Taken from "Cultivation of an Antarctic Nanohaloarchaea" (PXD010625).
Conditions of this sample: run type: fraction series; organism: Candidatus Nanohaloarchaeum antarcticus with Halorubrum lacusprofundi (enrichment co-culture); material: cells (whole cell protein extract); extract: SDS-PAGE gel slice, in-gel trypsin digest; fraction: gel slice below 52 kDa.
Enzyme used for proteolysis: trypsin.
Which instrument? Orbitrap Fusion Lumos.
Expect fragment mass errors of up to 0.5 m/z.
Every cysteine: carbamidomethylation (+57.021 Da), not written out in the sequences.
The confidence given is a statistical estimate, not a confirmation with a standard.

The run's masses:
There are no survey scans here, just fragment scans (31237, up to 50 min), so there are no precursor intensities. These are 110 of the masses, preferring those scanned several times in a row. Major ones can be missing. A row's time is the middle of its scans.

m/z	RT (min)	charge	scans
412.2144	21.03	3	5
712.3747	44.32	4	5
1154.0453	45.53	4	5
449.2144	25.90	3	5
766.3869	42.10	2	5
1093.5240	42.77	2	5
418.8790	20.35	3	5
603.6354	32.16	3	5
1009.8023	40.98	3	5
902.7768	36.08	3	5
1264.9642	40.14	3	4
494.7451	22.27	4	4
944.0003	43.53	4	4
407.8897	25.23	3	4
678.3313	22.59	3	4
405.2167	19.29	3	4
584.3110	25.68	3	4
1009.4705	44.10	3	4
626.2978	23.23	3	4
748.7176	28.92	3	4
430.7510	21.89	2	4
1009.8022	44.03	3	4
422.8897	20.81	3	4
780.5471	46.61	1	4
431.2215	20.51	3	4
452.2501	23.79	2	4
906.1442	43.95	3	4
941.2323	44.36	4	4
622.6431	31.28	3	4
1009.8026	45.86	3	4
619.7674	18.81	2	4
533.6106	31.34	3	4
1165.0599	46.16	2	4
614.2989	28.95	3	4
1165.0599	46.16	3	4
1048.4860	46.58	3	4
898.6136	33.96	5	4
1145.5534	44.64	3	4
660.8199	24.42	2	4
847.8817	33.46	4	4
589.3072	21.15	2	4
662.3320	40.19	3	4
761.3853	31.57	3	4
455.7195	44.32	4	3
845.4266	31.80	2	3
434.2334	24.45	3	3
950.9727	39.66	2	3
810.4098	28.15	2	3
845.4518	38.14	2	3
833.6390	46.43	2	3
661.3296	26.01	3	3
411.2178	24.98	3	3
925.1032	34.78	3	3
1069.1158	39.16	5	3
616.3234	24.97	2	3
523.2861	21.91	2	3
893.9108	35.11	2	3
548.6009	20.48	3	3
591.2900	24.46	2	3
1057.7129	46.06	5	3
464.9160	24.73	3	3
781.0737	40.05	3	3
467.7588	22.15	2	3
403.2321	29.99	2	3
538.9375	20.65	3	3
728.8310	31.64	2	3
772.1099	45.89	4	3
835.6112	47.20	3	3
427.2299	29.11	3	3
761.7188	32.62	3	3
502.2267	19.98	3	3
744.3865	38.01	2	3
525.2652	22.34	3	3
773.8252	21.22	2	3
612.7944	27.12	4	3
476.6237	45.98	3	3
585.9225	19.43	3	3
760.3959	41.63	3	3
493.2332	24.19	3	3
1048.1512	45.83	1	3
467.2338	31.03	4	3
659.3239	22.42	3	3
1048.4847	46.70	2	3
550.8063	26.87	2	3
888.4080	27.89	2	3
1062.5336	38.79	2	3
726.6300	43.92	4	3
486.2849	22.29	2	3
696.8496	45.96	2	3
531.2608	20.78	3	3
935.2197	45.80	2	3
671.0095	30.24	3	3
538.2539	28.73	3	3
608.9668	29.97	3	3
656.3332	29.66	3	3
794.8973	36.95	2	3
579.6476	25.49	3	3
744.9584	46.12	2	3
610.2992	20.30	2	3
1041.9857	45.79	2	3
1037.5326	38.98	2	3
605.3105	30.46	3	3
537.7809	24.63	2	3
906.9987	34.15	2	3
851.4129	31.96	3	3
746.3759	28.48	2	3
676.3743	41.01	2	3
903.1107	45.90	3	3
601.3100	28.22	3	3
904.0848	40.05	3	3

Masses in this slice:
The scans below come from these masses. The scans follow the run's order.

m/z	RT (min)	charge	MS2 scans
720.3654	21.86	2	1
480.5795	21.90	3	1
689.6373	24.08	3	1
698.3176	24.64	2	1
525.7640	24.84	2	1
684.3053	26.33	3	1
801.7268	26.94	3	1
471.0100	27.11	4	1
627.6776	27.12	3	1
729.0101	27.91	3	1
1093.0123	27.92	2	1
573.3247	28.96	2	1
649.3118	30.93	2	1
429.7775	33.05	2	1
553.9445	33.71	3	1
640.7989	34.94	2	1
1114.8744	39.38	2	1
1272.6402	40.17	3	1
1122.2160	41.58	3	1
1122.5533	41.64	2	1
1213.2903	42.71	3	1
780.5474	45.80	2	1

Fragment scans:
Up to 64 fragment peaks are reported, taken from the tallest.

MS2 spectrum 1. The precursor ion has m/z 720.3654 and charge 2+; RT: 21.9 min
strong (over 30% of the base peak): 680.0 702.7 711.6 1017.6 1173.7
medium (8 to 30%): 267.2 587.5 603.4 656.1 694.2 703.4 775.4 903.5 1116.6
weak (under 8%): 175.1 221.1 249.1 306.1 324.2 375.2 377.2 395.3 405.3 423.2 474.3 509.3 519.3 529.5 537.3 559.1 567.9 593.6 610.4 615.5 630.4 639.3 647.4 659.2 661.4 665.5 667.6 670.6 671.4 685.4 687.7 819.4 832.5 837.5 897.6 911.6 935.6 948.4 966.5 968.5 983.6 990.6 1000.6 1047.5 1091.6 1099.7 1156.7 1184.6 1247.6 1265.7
Peaks accounted for: 175.1: y1+ +R | 375.2: y3+ +SL | 474.3: y4+ +V | 603.4: y5+ +E | 775.4: y7+ +GD | 903.5: y8+ +K | 1017.6: y9+ +N | 1116.6: y10+ +V | 1173.7: y11+ +G | 587.5: y11++ | 656.1: y12++ +H | 267.2: b2+ +EH | 324.2: b3+ +G | 423.2: b4+ +V | 537.3: b5+ +N | 665.5: b6+ +K | 837.5: b8+ +GD | 966.5: b9+ +E | 1265.7: b12+ +VSL | 1000.6: y9-NH3+ | 1156.7: y11-NH3+ | 249.1: b2-H2O+ | 306.1: b3-H2O+ | 405.3: b4-H2O+ | 519.3: b5-H2O+ | 647.4: b6-H2O+ | 819.4: b8-H2O+ | 948.4: b9-H2O+ | 1047.5: b10-H2O+ | 1247.6: b12-H2O+ | 395.3: a4+ | 711.6: prec-H2O++
Putative peptide: EHGVNKGDEVSLR [very strong]

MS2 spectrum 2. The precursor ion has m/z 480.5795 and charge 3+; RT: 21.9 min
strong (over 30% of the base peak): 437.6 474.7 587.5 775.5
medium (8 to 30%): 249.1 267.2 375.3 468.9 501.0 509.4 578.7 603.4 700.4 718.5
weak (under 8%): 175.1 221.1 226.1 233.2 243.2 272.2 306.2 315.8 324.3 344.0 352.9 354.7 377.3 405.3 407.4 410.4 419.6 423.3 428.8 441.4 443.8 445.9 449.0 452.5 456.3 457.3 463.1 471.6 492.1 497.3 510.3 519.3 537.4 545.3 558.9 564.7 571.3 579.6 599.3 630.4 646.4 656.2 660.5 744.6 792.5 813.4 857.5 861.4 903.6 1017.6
The same neutral mass as scan 1, at another charge and at about the same time. The peaks in common include that scan's b5+, y1+, y3+, y5+, y7+, y8+, y9+ and y11++.
Peaks accounted for: 175.1: y1+ +R | 375.3: y3+ +SL | 603.4: y5+ +EV | 718.5: y6+ +D | 775.5: y7+ +G | 903.6: y8+ +K | 452.5: y8++ | 1017.6: y9+ +N | 509.4: y9++ | 558.9: y10++ +V | 587.5: y11++ +G | 437.6: y12+++ +H | 267.2: b2+ +EH | 423.3: b4+ +GV | 537.4: b5+ +N | 456.3: y4-H2O+ | 700.4: y6-H2O+ | 249.1: b2-H2O+ | 306.2: b3-H2O+ | 405.3: b4-H2O+ | 519.3: b5-H2O+ | 578.7: y11-H2O++ or y11-NH3++ | 474.7: prec-H2O+++
Putative peptide: EHGVNKGDEVSLR [very strong]

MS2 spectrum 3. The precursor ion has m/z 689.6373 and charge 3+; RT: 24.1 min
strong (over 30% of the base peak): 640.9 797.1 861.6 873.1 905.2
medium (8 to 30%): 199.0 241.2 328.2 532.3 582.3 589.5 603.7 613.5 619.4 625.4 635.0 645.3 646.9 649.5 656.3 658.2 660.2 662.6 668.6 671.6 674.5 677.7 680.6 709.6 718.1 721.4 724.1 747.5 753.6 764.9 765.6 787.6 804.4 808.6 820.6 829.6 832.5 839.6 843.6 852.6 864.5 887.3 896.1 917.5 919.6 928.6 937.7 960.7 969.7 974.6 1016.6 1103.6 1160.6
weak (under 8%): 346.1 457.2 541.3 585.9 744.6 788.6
Peaks accounted for: 649.5: y5+ | 541.3: y8++ +M(ox)RE | 674.5: y10++ +HE | 718.1: y11++ +S | 753.6: y12++ +A | 797.1: y13++ +S | 861.6: y14++ +E | 905.2: y15++ +S | 969.7: y16++ +E | 646.9: y16+++ | 346.1: b3+ +(ac)-SES | 645.3: b11++ | 917.5: y7-NH3+ | 744.6: y12-H2O++ | 328.2: b3-H2O+ | 457.2: b4-H2O+ | 640.9: b16+++ or y16-H2O+++
Putative peptide: (ac)-SESESASHEM(ox)REPYLEK [very strong]

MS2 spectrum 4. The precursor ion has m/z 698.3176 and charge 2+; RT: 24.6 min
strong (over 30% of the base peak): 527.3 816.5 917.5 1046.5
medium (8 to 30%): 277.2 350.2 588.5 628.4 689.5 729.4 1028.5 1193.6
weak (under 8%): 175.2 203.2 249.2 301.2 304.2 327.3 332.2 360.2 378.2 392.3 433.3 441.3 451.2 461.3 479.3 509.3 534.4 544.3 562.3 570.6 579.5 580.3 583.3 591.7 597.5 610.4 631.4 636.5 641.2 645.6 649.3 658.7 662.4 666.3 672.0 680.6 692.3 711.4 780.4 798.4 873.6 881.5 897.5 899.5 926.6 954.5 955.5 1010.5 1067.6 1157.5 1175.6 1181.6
Peaks accounted for: 301.2: y3+ +GPK | 527.3: y5+ +PE | 628.4: y6+ +T | 729.4: y7+ +T | 816.5: y8+ +S | 917.5: y9+ +T | 1046.5: y10+ +E | 1193.6: y11+ +F | 597.5: y11++ | 203.2: b2+ +SD | 350.2: b3+ +F | 479.3: b4+ +E | 580.3: b5+ +T | 509.3: y5-H2O+ | 610.4: y6-H2O+ | 711.4: y7-H2O+ | 798.4: y8-H2O+ | 899.5: y9-H2O+ | 1028.5: y10-H2O+ | 1175.6: y11-H2O+ | 588.5: y11-H2O++ | 332.2: b3-H2O+ | 461.3: b4-H2O+ | 562.3: b5-H2O+ | 649.3: b6-H2O+ | 451.2: a4+ | 689.5: prec-H2O++
Putative peptide: SDFETSTTPEGPK [very strong]

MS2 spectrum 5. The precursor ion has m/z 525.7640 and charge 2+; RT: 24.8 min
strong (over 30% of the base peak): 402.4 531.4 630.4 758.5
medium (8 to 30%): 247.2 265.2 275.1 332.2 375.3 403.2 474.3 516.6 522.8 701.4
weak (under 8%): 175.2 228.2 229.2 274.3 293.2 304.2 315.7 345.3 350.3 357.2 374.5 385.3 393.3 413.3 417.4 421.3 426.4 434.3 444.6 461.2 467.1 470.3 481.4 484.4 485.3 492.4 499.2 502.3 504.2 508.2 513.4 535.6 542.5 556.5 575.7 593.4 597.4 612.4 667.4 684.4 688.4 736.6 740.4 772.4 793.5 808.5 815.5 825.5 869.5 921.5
Peaks accounted for: 175.2: y1+ +R | 274.3: y2+ +V | 345.3: y3+ +A | 402.4: y4+ +G | 531.4: y5+ +E | 630.4: y6+ +V | 315.7: y6++ | 701.4: y7+ +A | 758.5: y8+ +G | 921.5: y9+ +Y | 293.2: b2+ +EY | 350.3: b3+ +G | 421.3: b4+ +A | 385.3: y4-NH3+ | 513.4: y5-H2O+ | 612.4: y6-H2O+ | 740.4: y8-H2O+ | 275.1: b2-H2O+ | 332.2: b3-H2O+ | 502.3: b5-H2O+ | 688.4: b7-H2O+ | 265.2: a2+ | 393.3: a4+ | 516.6: prec-H2O++
Putative peptide: EYGAVEGAVR [very strong]

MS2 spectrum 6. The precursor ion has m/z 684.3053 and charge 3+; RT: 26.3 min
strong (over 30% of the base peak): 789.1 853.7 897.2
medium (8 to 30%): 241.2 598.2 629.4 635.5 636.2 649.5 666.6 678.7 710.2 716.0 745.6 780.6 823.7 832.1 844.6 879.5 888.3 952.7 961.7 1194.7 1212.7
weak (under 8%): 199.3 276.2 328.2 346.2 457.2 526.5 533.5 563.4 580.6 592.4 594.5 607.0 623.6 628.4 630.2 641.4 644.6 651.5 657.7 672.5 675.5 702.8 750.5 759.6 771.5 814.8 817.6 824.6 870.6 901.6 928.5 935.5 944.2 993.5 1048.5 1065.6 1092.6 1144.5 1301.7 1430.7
Relative to scan 3, this peptide measures about 16.00 Da lighter. Shared peaks include scan 3's b3+ and y5+. Moved by the same mass, divided by the ion's charge: scan 3's y8++ to 533.5, y10++ to 666.6, y11++ to 710.2, y12++ to 745.6, y13++ to 789.1.
Peaks accounted for: 276.2: y2+ +EK | 649.5: y5+ +PYL | 1065.6: y8+ +MRE | 533.5: y8++ | 1194.7: y9+ +E | 598.2: y9++ | 666.6: y10++ +H | 710.2: y11++ +S | 745.6: y12++ +A | 789.1: y13++ +S | 526.5: y13+++ | 853.7: y14++ +E | 897.2: y15++ +S | 961.7: y16++ +E | 346.2: b3+ +(ac)-SES | 750.5: b13++ | 832.1: b14++ +Y | 844.6: y14-H2O++ | 241.2: b2-H2O+ | 328.2: b3-H2O+ | 457.2: b4-H2O+ | 628.4: b11-H2O++ | 879.5: b15-H2O++ | 888.3: b15++ or y15-H2O++ | 952.7: y16-H2O++ or b16++ | 678.7: prec-H2O+++
Putative peptide: (ac)-SESESASHEMREPYLEK [very strong]

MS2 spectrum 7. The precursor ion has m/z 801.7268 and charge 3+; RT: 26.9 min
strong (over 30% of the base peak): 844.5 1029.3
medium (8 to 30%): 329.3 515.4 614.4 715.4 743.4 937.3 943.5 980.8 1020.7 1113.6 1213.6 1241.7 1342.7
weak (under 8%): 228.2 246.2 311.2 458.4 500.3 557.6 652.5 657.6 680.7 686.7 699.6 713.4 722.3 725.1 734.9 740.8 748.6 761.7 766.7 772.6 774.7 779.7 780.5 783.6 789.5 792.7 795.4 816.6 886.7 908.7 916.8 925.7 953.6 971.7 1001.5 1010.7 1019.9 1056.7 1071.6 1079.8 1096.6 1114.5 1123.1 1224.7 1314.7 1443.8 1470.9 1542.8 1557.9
Peaks accounted for: 458.4: y4+ | 515.4: y5+ +G | 614.4: y6+ +V | 743.4: y7+ +E | 844.5: y8+ +T | 943.5: y9+ +V | 1056.7: y10+ +L | 1113.6: y11+ +G | 1241.7: y12+ +Q | 1342.7: y13+ +T | 1470.9: y14+ +K | 1557.9: y15+ +S | 908.7: y17++ +EE | 937.3: y18++ +G | 980.8: y19++ +S | 1029.3: y20++ +P | 1079.8: y21++ +T | 1123.1: y22++ +S | 246.2: b3+ +TGS | 780.5: b16++ | 1096.6: y11-NH3+ | 1224.7: y12-NH3+ | 228.2: b3-H2O+ | 329.3: b4-H2O+ | 1443.8: b15-NH3+ | 1542.8: b16-NH3+ | 1114.5: y11+ isotope
Putative peptide: TGSTPSGEESKTQGLVTEVGPEGR [very strong]

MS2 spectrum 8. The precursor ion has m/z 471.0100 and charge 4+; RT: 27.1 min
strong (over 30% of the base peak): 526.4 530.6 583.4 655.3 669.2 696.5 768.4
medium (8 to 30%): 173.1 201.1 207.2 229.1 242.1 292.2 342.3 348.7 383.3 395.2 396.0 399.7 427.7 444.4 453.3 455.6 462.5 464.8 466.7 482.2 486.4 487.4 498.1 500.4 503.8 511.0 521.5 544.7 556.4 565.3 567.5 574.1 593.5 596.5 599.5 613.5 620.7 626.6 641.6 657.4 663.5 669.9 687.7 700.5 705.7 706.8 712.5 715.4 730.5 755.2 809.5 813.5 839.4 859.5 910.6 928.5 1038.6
Peaks accounted for: 383.3: y3+ +HAR | 482.2: y4+ +V | 583.4: y5+ +T | 696.5: y6+ +I | 809.5: y7+ +L | 910.6: y8+ +T | 1038.6: y9+ +Q | 705.7: y12++ +ENK | 755.2: y13++ +V | 715.4: b7+ | 486.4: b9++ +KQ | 593.5: b11++ +TL | 700.5: b13++ +IT | 229.1: y2-NH3+ | 565.3: y5-H2O+ | 242.1: b3-H2O+ | 466.7: prec-H2O++++
Putative peptide: GSDLVENKQTLITVHAR [very strong]

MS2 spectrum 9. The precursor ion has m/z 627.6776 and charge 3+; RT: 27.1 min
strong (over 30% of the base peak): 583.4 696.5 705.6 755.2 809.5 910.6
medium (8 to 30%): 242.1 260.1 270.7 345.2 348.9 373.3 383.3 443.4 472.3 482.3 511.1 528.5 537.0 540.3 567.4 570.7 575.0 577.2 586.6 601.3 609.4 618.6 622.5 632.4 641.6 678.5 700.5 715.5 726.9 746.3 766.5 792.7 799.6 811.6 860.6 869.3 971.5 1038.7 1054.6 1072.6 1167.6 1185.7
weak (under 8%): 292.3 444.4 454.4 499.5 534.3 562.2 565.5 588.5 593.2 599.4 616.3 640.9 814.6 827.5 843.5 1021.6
Same neutral mass as scan 8, in a different charge state and at about the same time. The peaks in common include scan 8's y4+, y5+, y6+, y7+, y8+, y9+, y12++ and y13++.
Peaks accounted for: 383.3: y3+ +HAR | 482.3: y4+ +V | 583.4: y5+ +T | 292.3: y5++ | 696.5: y6+ +I | 348.9: y6++ | 809.5: y7+ +L | 910.6: y8+ +T | 1038.7: y9+ +Q | 705.6: y12++ +ENK | 755.2: y13++ +V | 811.6: y14++ +L | 869.3: y15++ +D | 260.1: b3+ +GSD | 373.3: b4+ +L | 472.3: b5+ +V | 601.3: b6+ +E | 843.5: b8+ +NK | 971.5: b9+ +Q | 1072.6: b10+ +T | 537.0: b10++ | 1185.7: b11+ +L | 700.5: b13++ +IT | 565.5: y5-H2O+ | 678.5: y6-H2O+ | 1021.6: y9-NH3+ | 575.0: y10-H2O++ | 242.1: b3-H2O+ | 454.4: b5-H2O+ | 1054.6: b10-H2O+ | 1167.6: b11-H2O+ | 345.2: a4+
Putative peptide: GSDLVENKQTLITVHAR [very strong]

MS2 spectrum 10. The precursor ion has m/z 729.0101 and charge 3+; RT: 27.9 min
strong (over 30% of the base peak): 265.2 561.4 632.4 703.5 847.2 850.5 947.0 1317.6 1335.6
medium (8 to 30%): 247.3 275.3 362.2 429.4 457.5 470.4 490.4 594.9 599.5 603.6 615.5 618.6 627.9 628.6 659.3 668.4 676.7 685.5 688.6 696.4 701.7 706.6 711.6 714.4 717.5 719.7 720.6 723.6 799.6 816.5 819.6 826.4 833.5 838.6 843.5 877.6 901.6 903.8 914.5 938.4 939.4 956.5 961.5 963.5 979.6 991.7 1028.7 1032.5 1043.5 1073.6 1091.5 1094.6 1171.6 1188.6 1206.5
Peaks accounted for: 275.3: y2+ +QK | 490.4: y4+ +SQ | 561.4: y5+ +A | 632.4: y6+ +A | 703.5: y7+ +A | 850.5: y8+ +F | 979.6: y9+ +E | 1094.6: y10+ +D | 676.7: y12++ +EQ | 847.2: y15++ +GRQ | 903.8: y16++ +I | 947.0: y17++ +S | 1028.7: y18++ +Y | 706.6: b6+ | 963.5: b8+ +QE | 1091.5: b9+ +Q | 1206.5: b10+ +D | 1335.6: b11+ +E | 668.4: b11++ | 685.5: y7-H2O+ | 833.5: y8-NH3+ | 961.5: y9-H2O+ | 362.2: b3-H2O+ | 816.5: b7-H2O+ | 1073.6: b9-H2O+ | 1188.6: b10-H2O+ | 594.9: b10-H2O++ | 1317.6: b11-H2O+ | 265.2: a2+
Putative peptide: EYSIGRQEQDEFAAASQQK [very strong]

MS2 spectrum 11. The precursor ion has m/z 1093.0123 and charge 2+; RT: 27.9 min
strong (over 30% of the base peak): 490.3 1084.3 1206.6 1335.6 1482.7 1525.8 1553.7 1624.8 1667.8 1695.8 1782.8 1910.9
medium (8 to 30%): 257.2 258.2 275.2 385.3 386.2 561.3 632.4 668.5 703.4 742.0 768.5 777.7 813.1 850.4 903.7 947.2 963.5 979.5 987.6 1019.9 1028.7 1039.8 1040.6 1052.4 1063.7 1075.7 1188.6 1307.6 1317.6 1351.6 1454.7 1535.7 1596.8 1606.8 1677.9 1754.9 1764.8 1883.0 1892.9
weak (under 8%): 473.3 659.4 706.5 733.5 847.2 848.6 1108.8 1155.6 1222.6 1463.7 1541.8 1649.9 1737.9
The same neutral mass as scan 10, in a different charge state and at about the same time. Shared peaks include scan 10's y6+, y7+, y8+, y9+, y15++, y16++, y17++ and y18++.
Peaks accounted for: 275.2: y2+ +QK | 490.3: y4+ +SQ | 561.3: y5+ +A | 632.4: y6+ +A | 703.4: y7+ +A | 850.4: y8+ +F | 979.5: y9+ +E | 1222.6: y11+ +QD | 1351.6: y12+ +E | 847.2: y15++ +GRQ | 903.7: y16++ +I | 1892.9: y17+ +S | 947.2: y17++ | 1028.7: y18++ +Y | 706.5: b6+ | 963.5: b8+ +QE | 1206.6: b10+ +QD | 1335.6: b11+ +E | 668.5: b11++ | 1482.7: b12+ +F | 742.0: b12++ | 1553.7: b13+ +A | 777.7: b13++ | 1624.8: b14+ +A | 813.1: b14++ | 1695.8: b15+ +A | 848.6: b15++ | 1782.8: b16+ +S | 1910.9: b17+ +Q | 257.2: y2-H2O+ | 258.2: y2-NH3+ | 385.3: y3-H2O+ | 386.2: y3-NH3+ | 473.3: y4-NH3+ | 1188.6: b10-H2O+ | 1317.6: b11-H2O+ | 659.4: b11-H2O++ | 1535.7: b13-H2O+ | 1606.8: b14-H2O+ | 1677.9: b15-H2O+ | 1764.8: b16-H2O+ | 1307.6: a11+ | 1454.7: a12+ | 1525.8: a13+ | 1596.8: a14+ | 1667.8: a15+ | 1084.3: prec-H2O++
Putative peptide: EYSIGRQEQDEFAAASQQK [very strong]

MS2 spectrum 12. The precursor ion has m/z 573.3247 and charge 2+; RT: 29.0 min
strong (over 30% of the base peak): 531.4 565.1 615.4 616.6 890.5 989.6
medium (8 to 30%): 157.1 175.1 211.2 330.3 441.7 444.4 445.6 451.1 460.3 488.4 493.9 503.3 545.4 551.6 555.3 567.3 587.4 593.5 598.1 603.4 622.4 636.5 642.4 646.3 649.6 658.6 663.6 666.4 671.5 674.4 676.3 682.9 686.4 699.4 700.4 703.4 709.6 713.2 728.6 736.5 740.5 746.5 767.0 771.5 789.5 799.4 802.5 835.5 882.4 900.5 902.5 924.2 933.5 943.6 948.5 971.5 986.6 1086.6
Peaks accounted for: 175.1: y1+ +R | 460.3: y4+ +ITA | 531.4: y5+ +A | 646.3: y6+ +D | 890.5: y8+ +PF | 989.6: y9+ +V | 615.4: b5+ | 686.4: b6+ +A | 799.4: b7+ +I | 900.5: b8+ +T | 971.5: b9+ +A | 157.1: y1-H2O+ | 882.4: b8-H2O+ | 771.5: a7+ | 943.6: a9+ | 616.6: b5+ isotope
Putative peptide: RVPFDAITAR [very strong]

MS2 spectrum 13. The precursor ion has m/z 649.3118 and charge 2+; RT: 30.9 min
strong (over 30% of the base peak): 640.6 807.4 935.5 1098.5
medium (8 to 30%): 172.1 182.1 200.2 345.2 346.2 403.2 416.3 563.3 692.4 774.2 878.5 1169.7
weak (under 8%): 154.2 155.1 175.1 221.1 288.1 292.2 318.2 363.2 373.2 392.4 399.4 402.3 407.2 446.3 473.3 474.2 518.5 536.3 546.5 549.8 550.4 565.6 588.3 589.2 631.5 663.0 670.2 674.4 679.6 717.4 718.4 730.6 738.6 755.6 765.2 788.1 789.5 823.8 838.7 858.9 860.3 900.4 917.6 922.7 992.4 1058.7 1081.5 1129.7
Peaks accounted for: 175.1: y1+ +R | 416.3: y4+ +AGL | 563.3: y5+ +F | 692.4: y6+ +E | 807.4: y7+ +D | 878.5: y8+ +A | 935.5: y9+ +G | 1098.5: y10+ +Y | 549.8: y10++ | 1169.7: y11+ +A | 200.2: b2+ +QA | 363.2: b3+ +Y | 674.4: y6-H2O+ | 789.5: y7-H2O+ | 917.6: y9-H2O+ | 1081.5: y10-NH3+ | 182.1: b2-H2O+ | 402.3: b4-H2O+ | 403.2: b4-NH3+ | 474.2: b5-NH3+ | 588.3: b6-H2O+ | 718.4: b7-NH3+ | 992.4: b10-H2O+ | 172.1: a2+ | 345.2: y3+ or b3-H2O+ | 640.6: prec-H2O++
Putative peptide: QAYGADEFAGLR [very strong]

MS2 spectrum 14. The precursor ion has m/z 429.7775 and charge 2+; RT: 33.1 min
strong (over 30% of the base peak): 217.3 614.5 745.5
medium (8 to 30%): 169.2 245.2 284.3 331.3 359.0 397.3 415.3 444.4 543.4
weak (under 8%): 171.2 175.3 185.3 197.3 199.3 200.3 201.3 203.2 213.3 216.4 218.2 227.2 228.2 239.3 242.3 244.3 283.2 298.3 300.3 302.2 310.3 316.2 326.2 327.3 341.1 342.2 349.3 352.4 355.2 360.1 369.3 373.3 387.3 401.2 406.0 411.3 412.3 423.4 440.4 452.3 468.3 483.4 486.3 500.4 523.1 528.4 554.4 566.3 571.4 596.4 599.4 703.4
Peaks accounted for: 218.2: y2+ +AK | 331.3: y3+ +L | 444.4: y4+ +L | 543.4: y5+ +V | 614.5: y6+ +A | 745.5: y7+ +M | 373.3: y7++ | 245.2: b2+ +IM | 316.2: b3+ +A | 415.3: b4+ +V | 528.4: b5+ +L | 227.2: b2-H2O+ | 298.3: b3-H2O+ | 397.3: b4-H2O+ | 217.3: a2+ | 387.3: a4+ | 500.4: a5+
Putative peptide: IMAVLLAK [very strong]

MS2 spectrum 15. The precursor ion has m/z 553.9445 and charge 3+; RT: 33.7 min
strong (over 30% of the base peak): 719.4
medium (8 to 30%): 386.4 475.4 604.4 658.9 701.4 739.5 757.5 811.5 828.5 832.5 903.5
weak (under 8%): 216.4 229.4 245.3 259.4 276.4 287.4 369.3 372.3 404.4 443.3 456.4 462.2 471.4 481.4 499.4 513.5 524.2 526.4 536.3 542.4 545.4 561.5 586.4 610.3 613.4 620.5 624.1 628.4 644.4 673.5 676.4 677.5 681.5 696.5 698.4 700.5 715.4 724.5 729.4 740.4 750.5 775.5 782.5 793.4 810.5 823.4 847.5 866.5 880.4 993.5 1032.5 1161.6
Peaks accounted for: 404.4: y3+ +QTR | 475.4: y4+ +A | 604.4: y5+ +E | 719.4: y6+ +D | 832.5: y7+ +I | 903.5: y8+ +A | 1032.5: y9+ +E | 1161.6: y10+ +E | 216.4: b2+ +NT | 287.4: b3+ +A | 386.4: b4+ +V | 499.4: b5+ +I | 628.4: b6+ +E | 757.5: b7+ +E | 828.5: b8+ +A | 586.4: y5-H2O+ | 701.4: y6-H2O+ | 369.3: b4-NH3+ | 481.4: b5-H2O+ | 739.5: b7-H2O+ | 811.5: b8-NH3+ | 740.4: b7-H2O+ isotope
Putative peptide: NTAVIEEAIDEAQTR [very strong]

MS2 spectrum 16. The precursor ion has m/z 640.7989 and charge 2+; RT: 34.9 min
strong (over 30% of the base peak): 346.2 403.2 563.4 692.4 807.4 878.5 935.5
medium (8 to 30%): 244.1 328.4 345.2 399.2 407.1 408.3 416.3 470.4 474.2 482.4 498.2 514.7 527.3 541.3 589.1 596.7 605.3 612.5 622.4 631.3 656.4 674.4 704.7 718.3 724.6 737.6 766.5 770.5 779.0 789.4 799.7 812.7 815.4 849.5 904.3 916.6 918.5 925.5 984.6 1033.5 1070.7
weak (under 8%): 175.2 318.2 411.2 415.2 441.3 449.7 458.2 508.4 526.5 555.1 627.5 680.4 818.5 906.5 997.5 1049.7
Relative to scan 13, this peptide measures about 17.03 Da lighter. Shared peaks include that scan's y1+, y4+, y5+, y6+, y7+, y8+ and y9+. Moved by the same mass: that scan's b3+ to 346.2.
Peaks accounted for: 175.2: y1+ +R | 345.2: y3+ +GL | 416.3: y4+ +A | 563.4: y5+ +F | 692.4: y6+ +E | 807.4: y7+ +D | 878.5: y8+ +A | 935.5: y9+ +G | 346.2: b3+ +(pyro)-QAY | 403.2: b4+ +G | 474.2: b5+ +A | 718.3: b7+ +DE | 789.4: y7-H2O+ | 318.2: a3+ | 918.5: y9-NH3+ or b9-H2O+
Putative peptide: (pyro)-QAYGADEFAGLR [very strong]

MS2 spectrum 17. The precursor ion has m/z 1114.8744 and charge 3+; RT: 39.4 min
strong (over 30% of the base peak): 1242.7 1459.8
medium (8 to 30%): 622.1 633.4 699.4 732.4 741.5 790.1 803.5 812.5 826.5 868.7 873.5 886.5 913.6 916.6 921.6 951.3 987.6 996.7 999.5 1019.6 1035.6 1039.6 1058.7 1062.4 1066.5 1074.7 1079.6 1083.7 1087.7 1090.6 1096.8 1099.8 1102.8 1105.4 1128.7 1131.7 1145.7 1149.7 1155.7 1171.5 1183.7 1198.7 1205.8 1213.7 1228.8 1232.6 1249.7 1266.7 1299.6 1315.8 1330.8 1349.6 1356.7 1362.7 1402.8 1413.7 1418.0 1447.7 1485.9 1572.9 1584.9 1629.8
Peaks accounted for: 633.4: y5+ | 732.4: y6+ +V | 803.5: y7+ +A | 916.6: y8+ +I | 987.6: y9+ +A | 1058.7: y10+ +A | 1145.7: y11+ +S | 1242.7: y12+ +P | 622.1: y12++ | 1402.8: y13+ +C | 1459.8: y14+ +G | 1572.9: y15+ +I | 1629.8: y16+ +G | 1096.8: y21++ | 921.6: b9+ | 1149.7: b11+ +DL | 1128.7: y11-NH3+ | 1232.6: b12-H2O+
Putative peptide: IVNASYDGTDLTICSTGIGCPSAAIAVEELSR via the M+2 peak [strong]

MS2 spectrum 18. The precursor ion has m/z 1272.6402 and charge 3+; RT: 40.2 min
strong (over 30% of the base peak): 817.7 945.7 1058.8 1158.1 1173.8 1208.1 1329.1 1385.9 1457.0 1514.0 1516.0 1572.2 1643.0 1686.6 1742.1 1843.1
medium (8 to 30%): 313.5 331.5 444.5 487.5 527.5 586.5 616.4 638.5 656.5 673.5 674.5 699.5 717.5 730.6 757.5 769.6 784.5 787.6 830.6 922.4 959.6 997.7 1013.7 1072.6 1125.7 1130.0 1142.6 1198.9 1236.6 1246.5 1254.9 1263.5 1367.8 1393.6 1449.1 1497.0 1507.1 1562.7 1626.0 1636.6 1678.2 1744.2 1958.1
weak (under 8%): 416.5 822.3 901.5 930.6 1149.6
Peaks accounted for: 416.5: y3+ +IKR | 586.5: y5+ +GL | 673.5: y6+ +S | 730.6: y7+ +G | 817.7: y8+ +S | 945.7: y9+ +Q | 1058.8: y10+ +I | 1173.8: y11+ +D | 1385.9: y13+ +LV | 1457.0: y14+ +A | 1514.0: y15+ +G | 757.5: y15++ | 1643.0: y16+ +E | 822.3: y16++ | 1742.1: y17+ +V | 1843.1: y18+ +T | 922.4: y18++ | 1958.1: y19+ +D | 1072.6: y21++ +NA | 1130.0: y22++ +D | 1158.1: y23++ +G | 1208.1: y24++ +V | 1329.1: y26++ +IE | 1393.6: y27++ +E | 1572.2: y30++ +IDE | 1636.6: y31++ +E | 444.5: b4+ | 674.5: b6+ +TE | 787.6: b7+ +I | 1254.9: y12-H2O+ | 1497.0: y15-NH3+ | 1626.0: y16-NH3+ | 1198.9: y24-H2O++ | 1263.5: y25-H2O++ | 1449.1: y28-H2O++ | 1678.2: y32-H2O++ | 527.5: b5-H2O+ | 769.6: b7-H2O+ | 1013.7: b9-H2O+ | 1142.6: b10-H2O+ | 656.5: y6-NH3+ or b6-H2O+
Putative peptide: TTQITEIDEEIEVGDNADTVEGALVDIQSGSGLIKR [very strong]

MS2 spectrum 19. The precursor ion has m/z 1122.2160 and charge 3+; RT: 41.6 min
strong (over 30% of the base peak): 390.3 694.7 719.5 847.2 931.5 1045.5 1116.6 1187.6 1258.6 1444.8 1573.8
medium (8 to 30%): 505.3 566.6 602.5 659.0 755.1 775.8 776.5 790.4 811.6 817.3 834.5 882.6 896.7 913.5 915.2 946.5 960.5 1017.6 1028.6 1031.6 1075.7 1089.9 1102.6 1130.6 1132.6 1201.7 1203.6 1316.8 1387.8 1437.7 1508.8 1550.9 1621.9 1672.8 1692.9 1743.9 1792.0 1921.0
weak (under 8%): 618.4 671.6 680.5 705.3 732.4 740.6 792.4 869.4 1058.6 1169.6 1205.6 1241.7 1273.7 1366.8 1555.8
Peaks accounted for: 390.3: y4+ | 505.3: y5+ +D | 618.4: y6+ +I | 719.5: y7+ +T | 834.5: y8+ +D | 931.5: y9+ +P | 1045.5: y10+ +N | 1116.6: y11+ +A | 1187.6: y12+ +A | 1258.6: y13+ +A | 1444.8: y14+ +W | 1573.8: y15+ +E | 1672.8: y16+ +V | 1743.9: y17+ +A | 792.4: b7+ | 960.5: b9+ +PA | 1031.6: b10+ +A | 1130.6: b11+ +V | 1201.7: b12+ +A | 1316.8: b13+ +D | 659.0: b13++ | 1387.8: b14+ +A | 694.7: b14++ | 1550.9: b15+ +Y | 1621.9: b16+ +A | 811.6: b16++ | 1692.9: b17+ +A | 847.2: b17++ | 1792.0: b18+ +V | 896.7: b18++ | 1921.0: b19+ +E | 1089.9: b21++ +WA | 913.5: y9-H2O+ | 1169.6: y12-H2O+ | 1241.7: y13-NH3+ | 1555.8: y15-H2O+ | 1102.6: a11+ | 1028.6: y30+++ or y10-NH3+
Putative peptide: LAPEHPFPAAVADAYAAVEWAAANPDTIDGTGR [very strong]

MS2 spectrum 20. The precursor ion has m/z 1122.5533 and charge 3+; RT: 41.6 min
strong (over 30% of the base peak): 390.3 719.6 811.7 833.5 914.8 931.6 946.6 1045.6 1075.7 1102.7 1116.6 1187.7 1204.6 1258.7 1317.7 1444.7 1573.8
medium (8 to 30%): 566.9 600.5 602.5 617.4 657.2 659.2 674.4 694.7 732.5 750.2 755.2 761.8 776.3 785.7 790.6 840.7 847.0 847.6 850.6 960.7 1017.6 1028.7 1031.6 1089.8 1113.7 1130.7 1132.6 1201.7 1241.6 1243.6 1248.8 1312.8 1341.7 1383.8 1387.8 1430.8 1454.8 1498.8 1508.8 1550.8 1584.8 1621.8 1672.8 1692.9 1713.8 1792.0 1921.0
Peaks accounted for: 390.3: y4+ | 719.6: y7+ +TID | 931.6: y9+ +PD | 1045.6: y10+ +N | 1116.6: y11+ +A | 1187.7: y12+ +A | 1258.7: y13+ +A | 1444.7: y14+ +W | 1573.8: y15+ +E | 1672.8: y16+ +V | 960.7: b9+ | 1031.6: b10+ +A | 1130.7: b11+ +V | 1201.7: b12+ +A | 659.2: b13++ +D | 1387.8: b14+ +A | 694.7: b14++ | 1550.8: b15+ +Y | 776.3: b15++ | 1621.8: b16+ +A | 811.7: b16++ | 1692.9: b17+ +A | 847.0: b17++ | 1792.0: b18+ +V | 1921.0: b19+ +E | 1089.8: b21++ +WA | 1430.8: b28++ | 1241.6: y13-NH3+ | 617.4: a6+ | 1102.7: a11+ | 1028.7: y30+++ or y10-NH3+
Putative peptide: LAPEHPFPAAVADAYAAVEWAAANPDTIDGTGR via the M+1 peak [strong]

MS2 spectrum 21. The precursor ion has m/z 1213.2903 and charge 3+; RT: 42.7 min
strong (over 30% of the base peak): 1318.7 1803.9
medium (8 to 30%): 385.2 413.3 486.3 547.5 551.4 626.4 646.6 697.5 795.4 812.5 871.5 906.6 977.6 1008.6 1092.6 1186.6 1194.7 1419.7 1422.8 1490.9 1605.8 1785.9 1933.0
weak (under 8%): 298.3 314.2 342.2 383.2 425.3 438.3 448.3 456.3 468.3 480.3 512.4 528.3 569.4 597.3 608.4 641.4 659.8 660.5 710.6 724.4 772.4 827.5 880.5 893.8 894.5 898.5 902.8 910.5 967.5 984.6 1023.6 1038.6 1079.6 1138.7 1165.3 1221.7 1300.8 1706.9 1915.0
Peaks accounted for: 448.3: y4+ | 547.5: y5+ +V | 906.6: y8+ +PYV | 977.6: y9+ +A | 1092.6: y10+ +D | 1221.7: y11+ +E | 1318.7: y12+ +P | 659.8: y12++ | 1419.7: y13+ +T | 710.6: y13++ | 1490.9: y14+ +A | 1605.8: y15+ +D | 1706.9: y16+ +T | 1803.9: y17+ +P | 1933.0: y18+ +E | 298.3: b3+ +ALL | 456.3: b5+ +AS | 569.4: b6+ +L | 626.4: b7+ +G | 697.5: b8+ +A | 812.5: b9+ +D | 1008.6: b11+ +PV | 1079.6: b12+ +A | 1194.7: b13+ +D | 1422.8: b15+ +PM | 1300.8: y12-H2O+ | 1785.9: y17-H2O+ | 1915.0: y18-H2O+ | 1165.3: y22-H2O++ | 438.3: b5-H2O+ | 551.4: b6-H2O+ | 608.4: b7-H2O+ | 646.6: y6+ or b14++
Putative peptide: ALLASLGADPVADPMLAVEPTDATPEDAPYVVLTSK [very strong]

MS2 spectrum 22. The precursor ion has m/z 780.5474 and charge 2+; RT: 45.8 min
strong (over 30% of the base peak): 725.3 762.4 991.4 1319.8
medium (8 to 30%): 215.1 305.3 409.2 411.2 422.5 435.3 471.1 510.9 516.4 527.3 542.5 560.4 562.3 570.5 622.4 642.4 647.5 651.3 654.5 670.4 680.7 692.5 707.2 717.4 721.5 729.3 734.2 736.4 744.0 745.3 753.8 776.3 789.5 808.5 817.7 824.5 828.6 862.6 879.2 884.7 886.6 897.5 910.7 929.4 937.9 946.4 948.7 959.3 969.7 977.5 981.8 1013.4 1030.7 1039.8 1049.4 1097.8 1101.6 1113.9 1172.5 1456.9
Peaks accounted for: -
Putative peptide: not identified

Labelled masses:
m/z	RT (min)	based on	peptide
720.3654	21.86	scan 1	EHGVNKGDEVSLR
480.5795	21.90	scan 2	EHGVNKGDEVSLR
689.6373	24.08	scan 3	(ac)-SESESASHEM(ox)REPYLEK
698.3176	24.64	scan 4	SDFETSTTPEGPK
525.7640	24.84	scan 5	EYGAVEGAVR
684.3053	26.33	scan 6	(ac)-SESESASHEMREPYLEK
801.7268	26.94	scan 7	TGSTPSGEESKTQGLVTEVGPEGR
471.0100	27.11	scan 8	GSDLVENKQTLITVHAR
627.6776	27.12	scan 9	GSDLVENKQTLITVHAR
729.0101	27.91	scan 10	EYSIGRQEQDEFAAASQQK
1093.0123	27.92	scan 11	EYSIGRQEQDEFAAASQQK
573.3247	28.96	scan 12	RVPFDAITAR
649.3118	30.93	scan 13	QAYGADEFAGLR
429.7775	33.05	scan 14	IMAVLLAK
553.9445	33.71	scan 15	NTAVIEEAIDEAQTR
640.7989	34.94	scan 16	(pyro)-QAYGADEFAGLR
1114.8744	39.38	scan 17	IVNASYDGTDLTICSTGIGCPSAAIAVEELSR via the M+2 peak
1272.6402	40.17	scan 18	TTQITEIDEEIEVGDNADTVEGALVDIQSGSGLIKR
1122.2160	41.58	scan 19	LAPEHPFPAAVADAYAAVEWAAANPDTIDGTGR
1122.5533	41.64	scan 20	LAPEHPFPAAVADAYAAVEWAAANPDTIDGTGR via the M+1 peak
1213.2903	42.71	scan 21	ALLASLGADPVADPMLAVEPTDATPEDAPYVVLTSK
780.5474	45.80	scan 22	unknown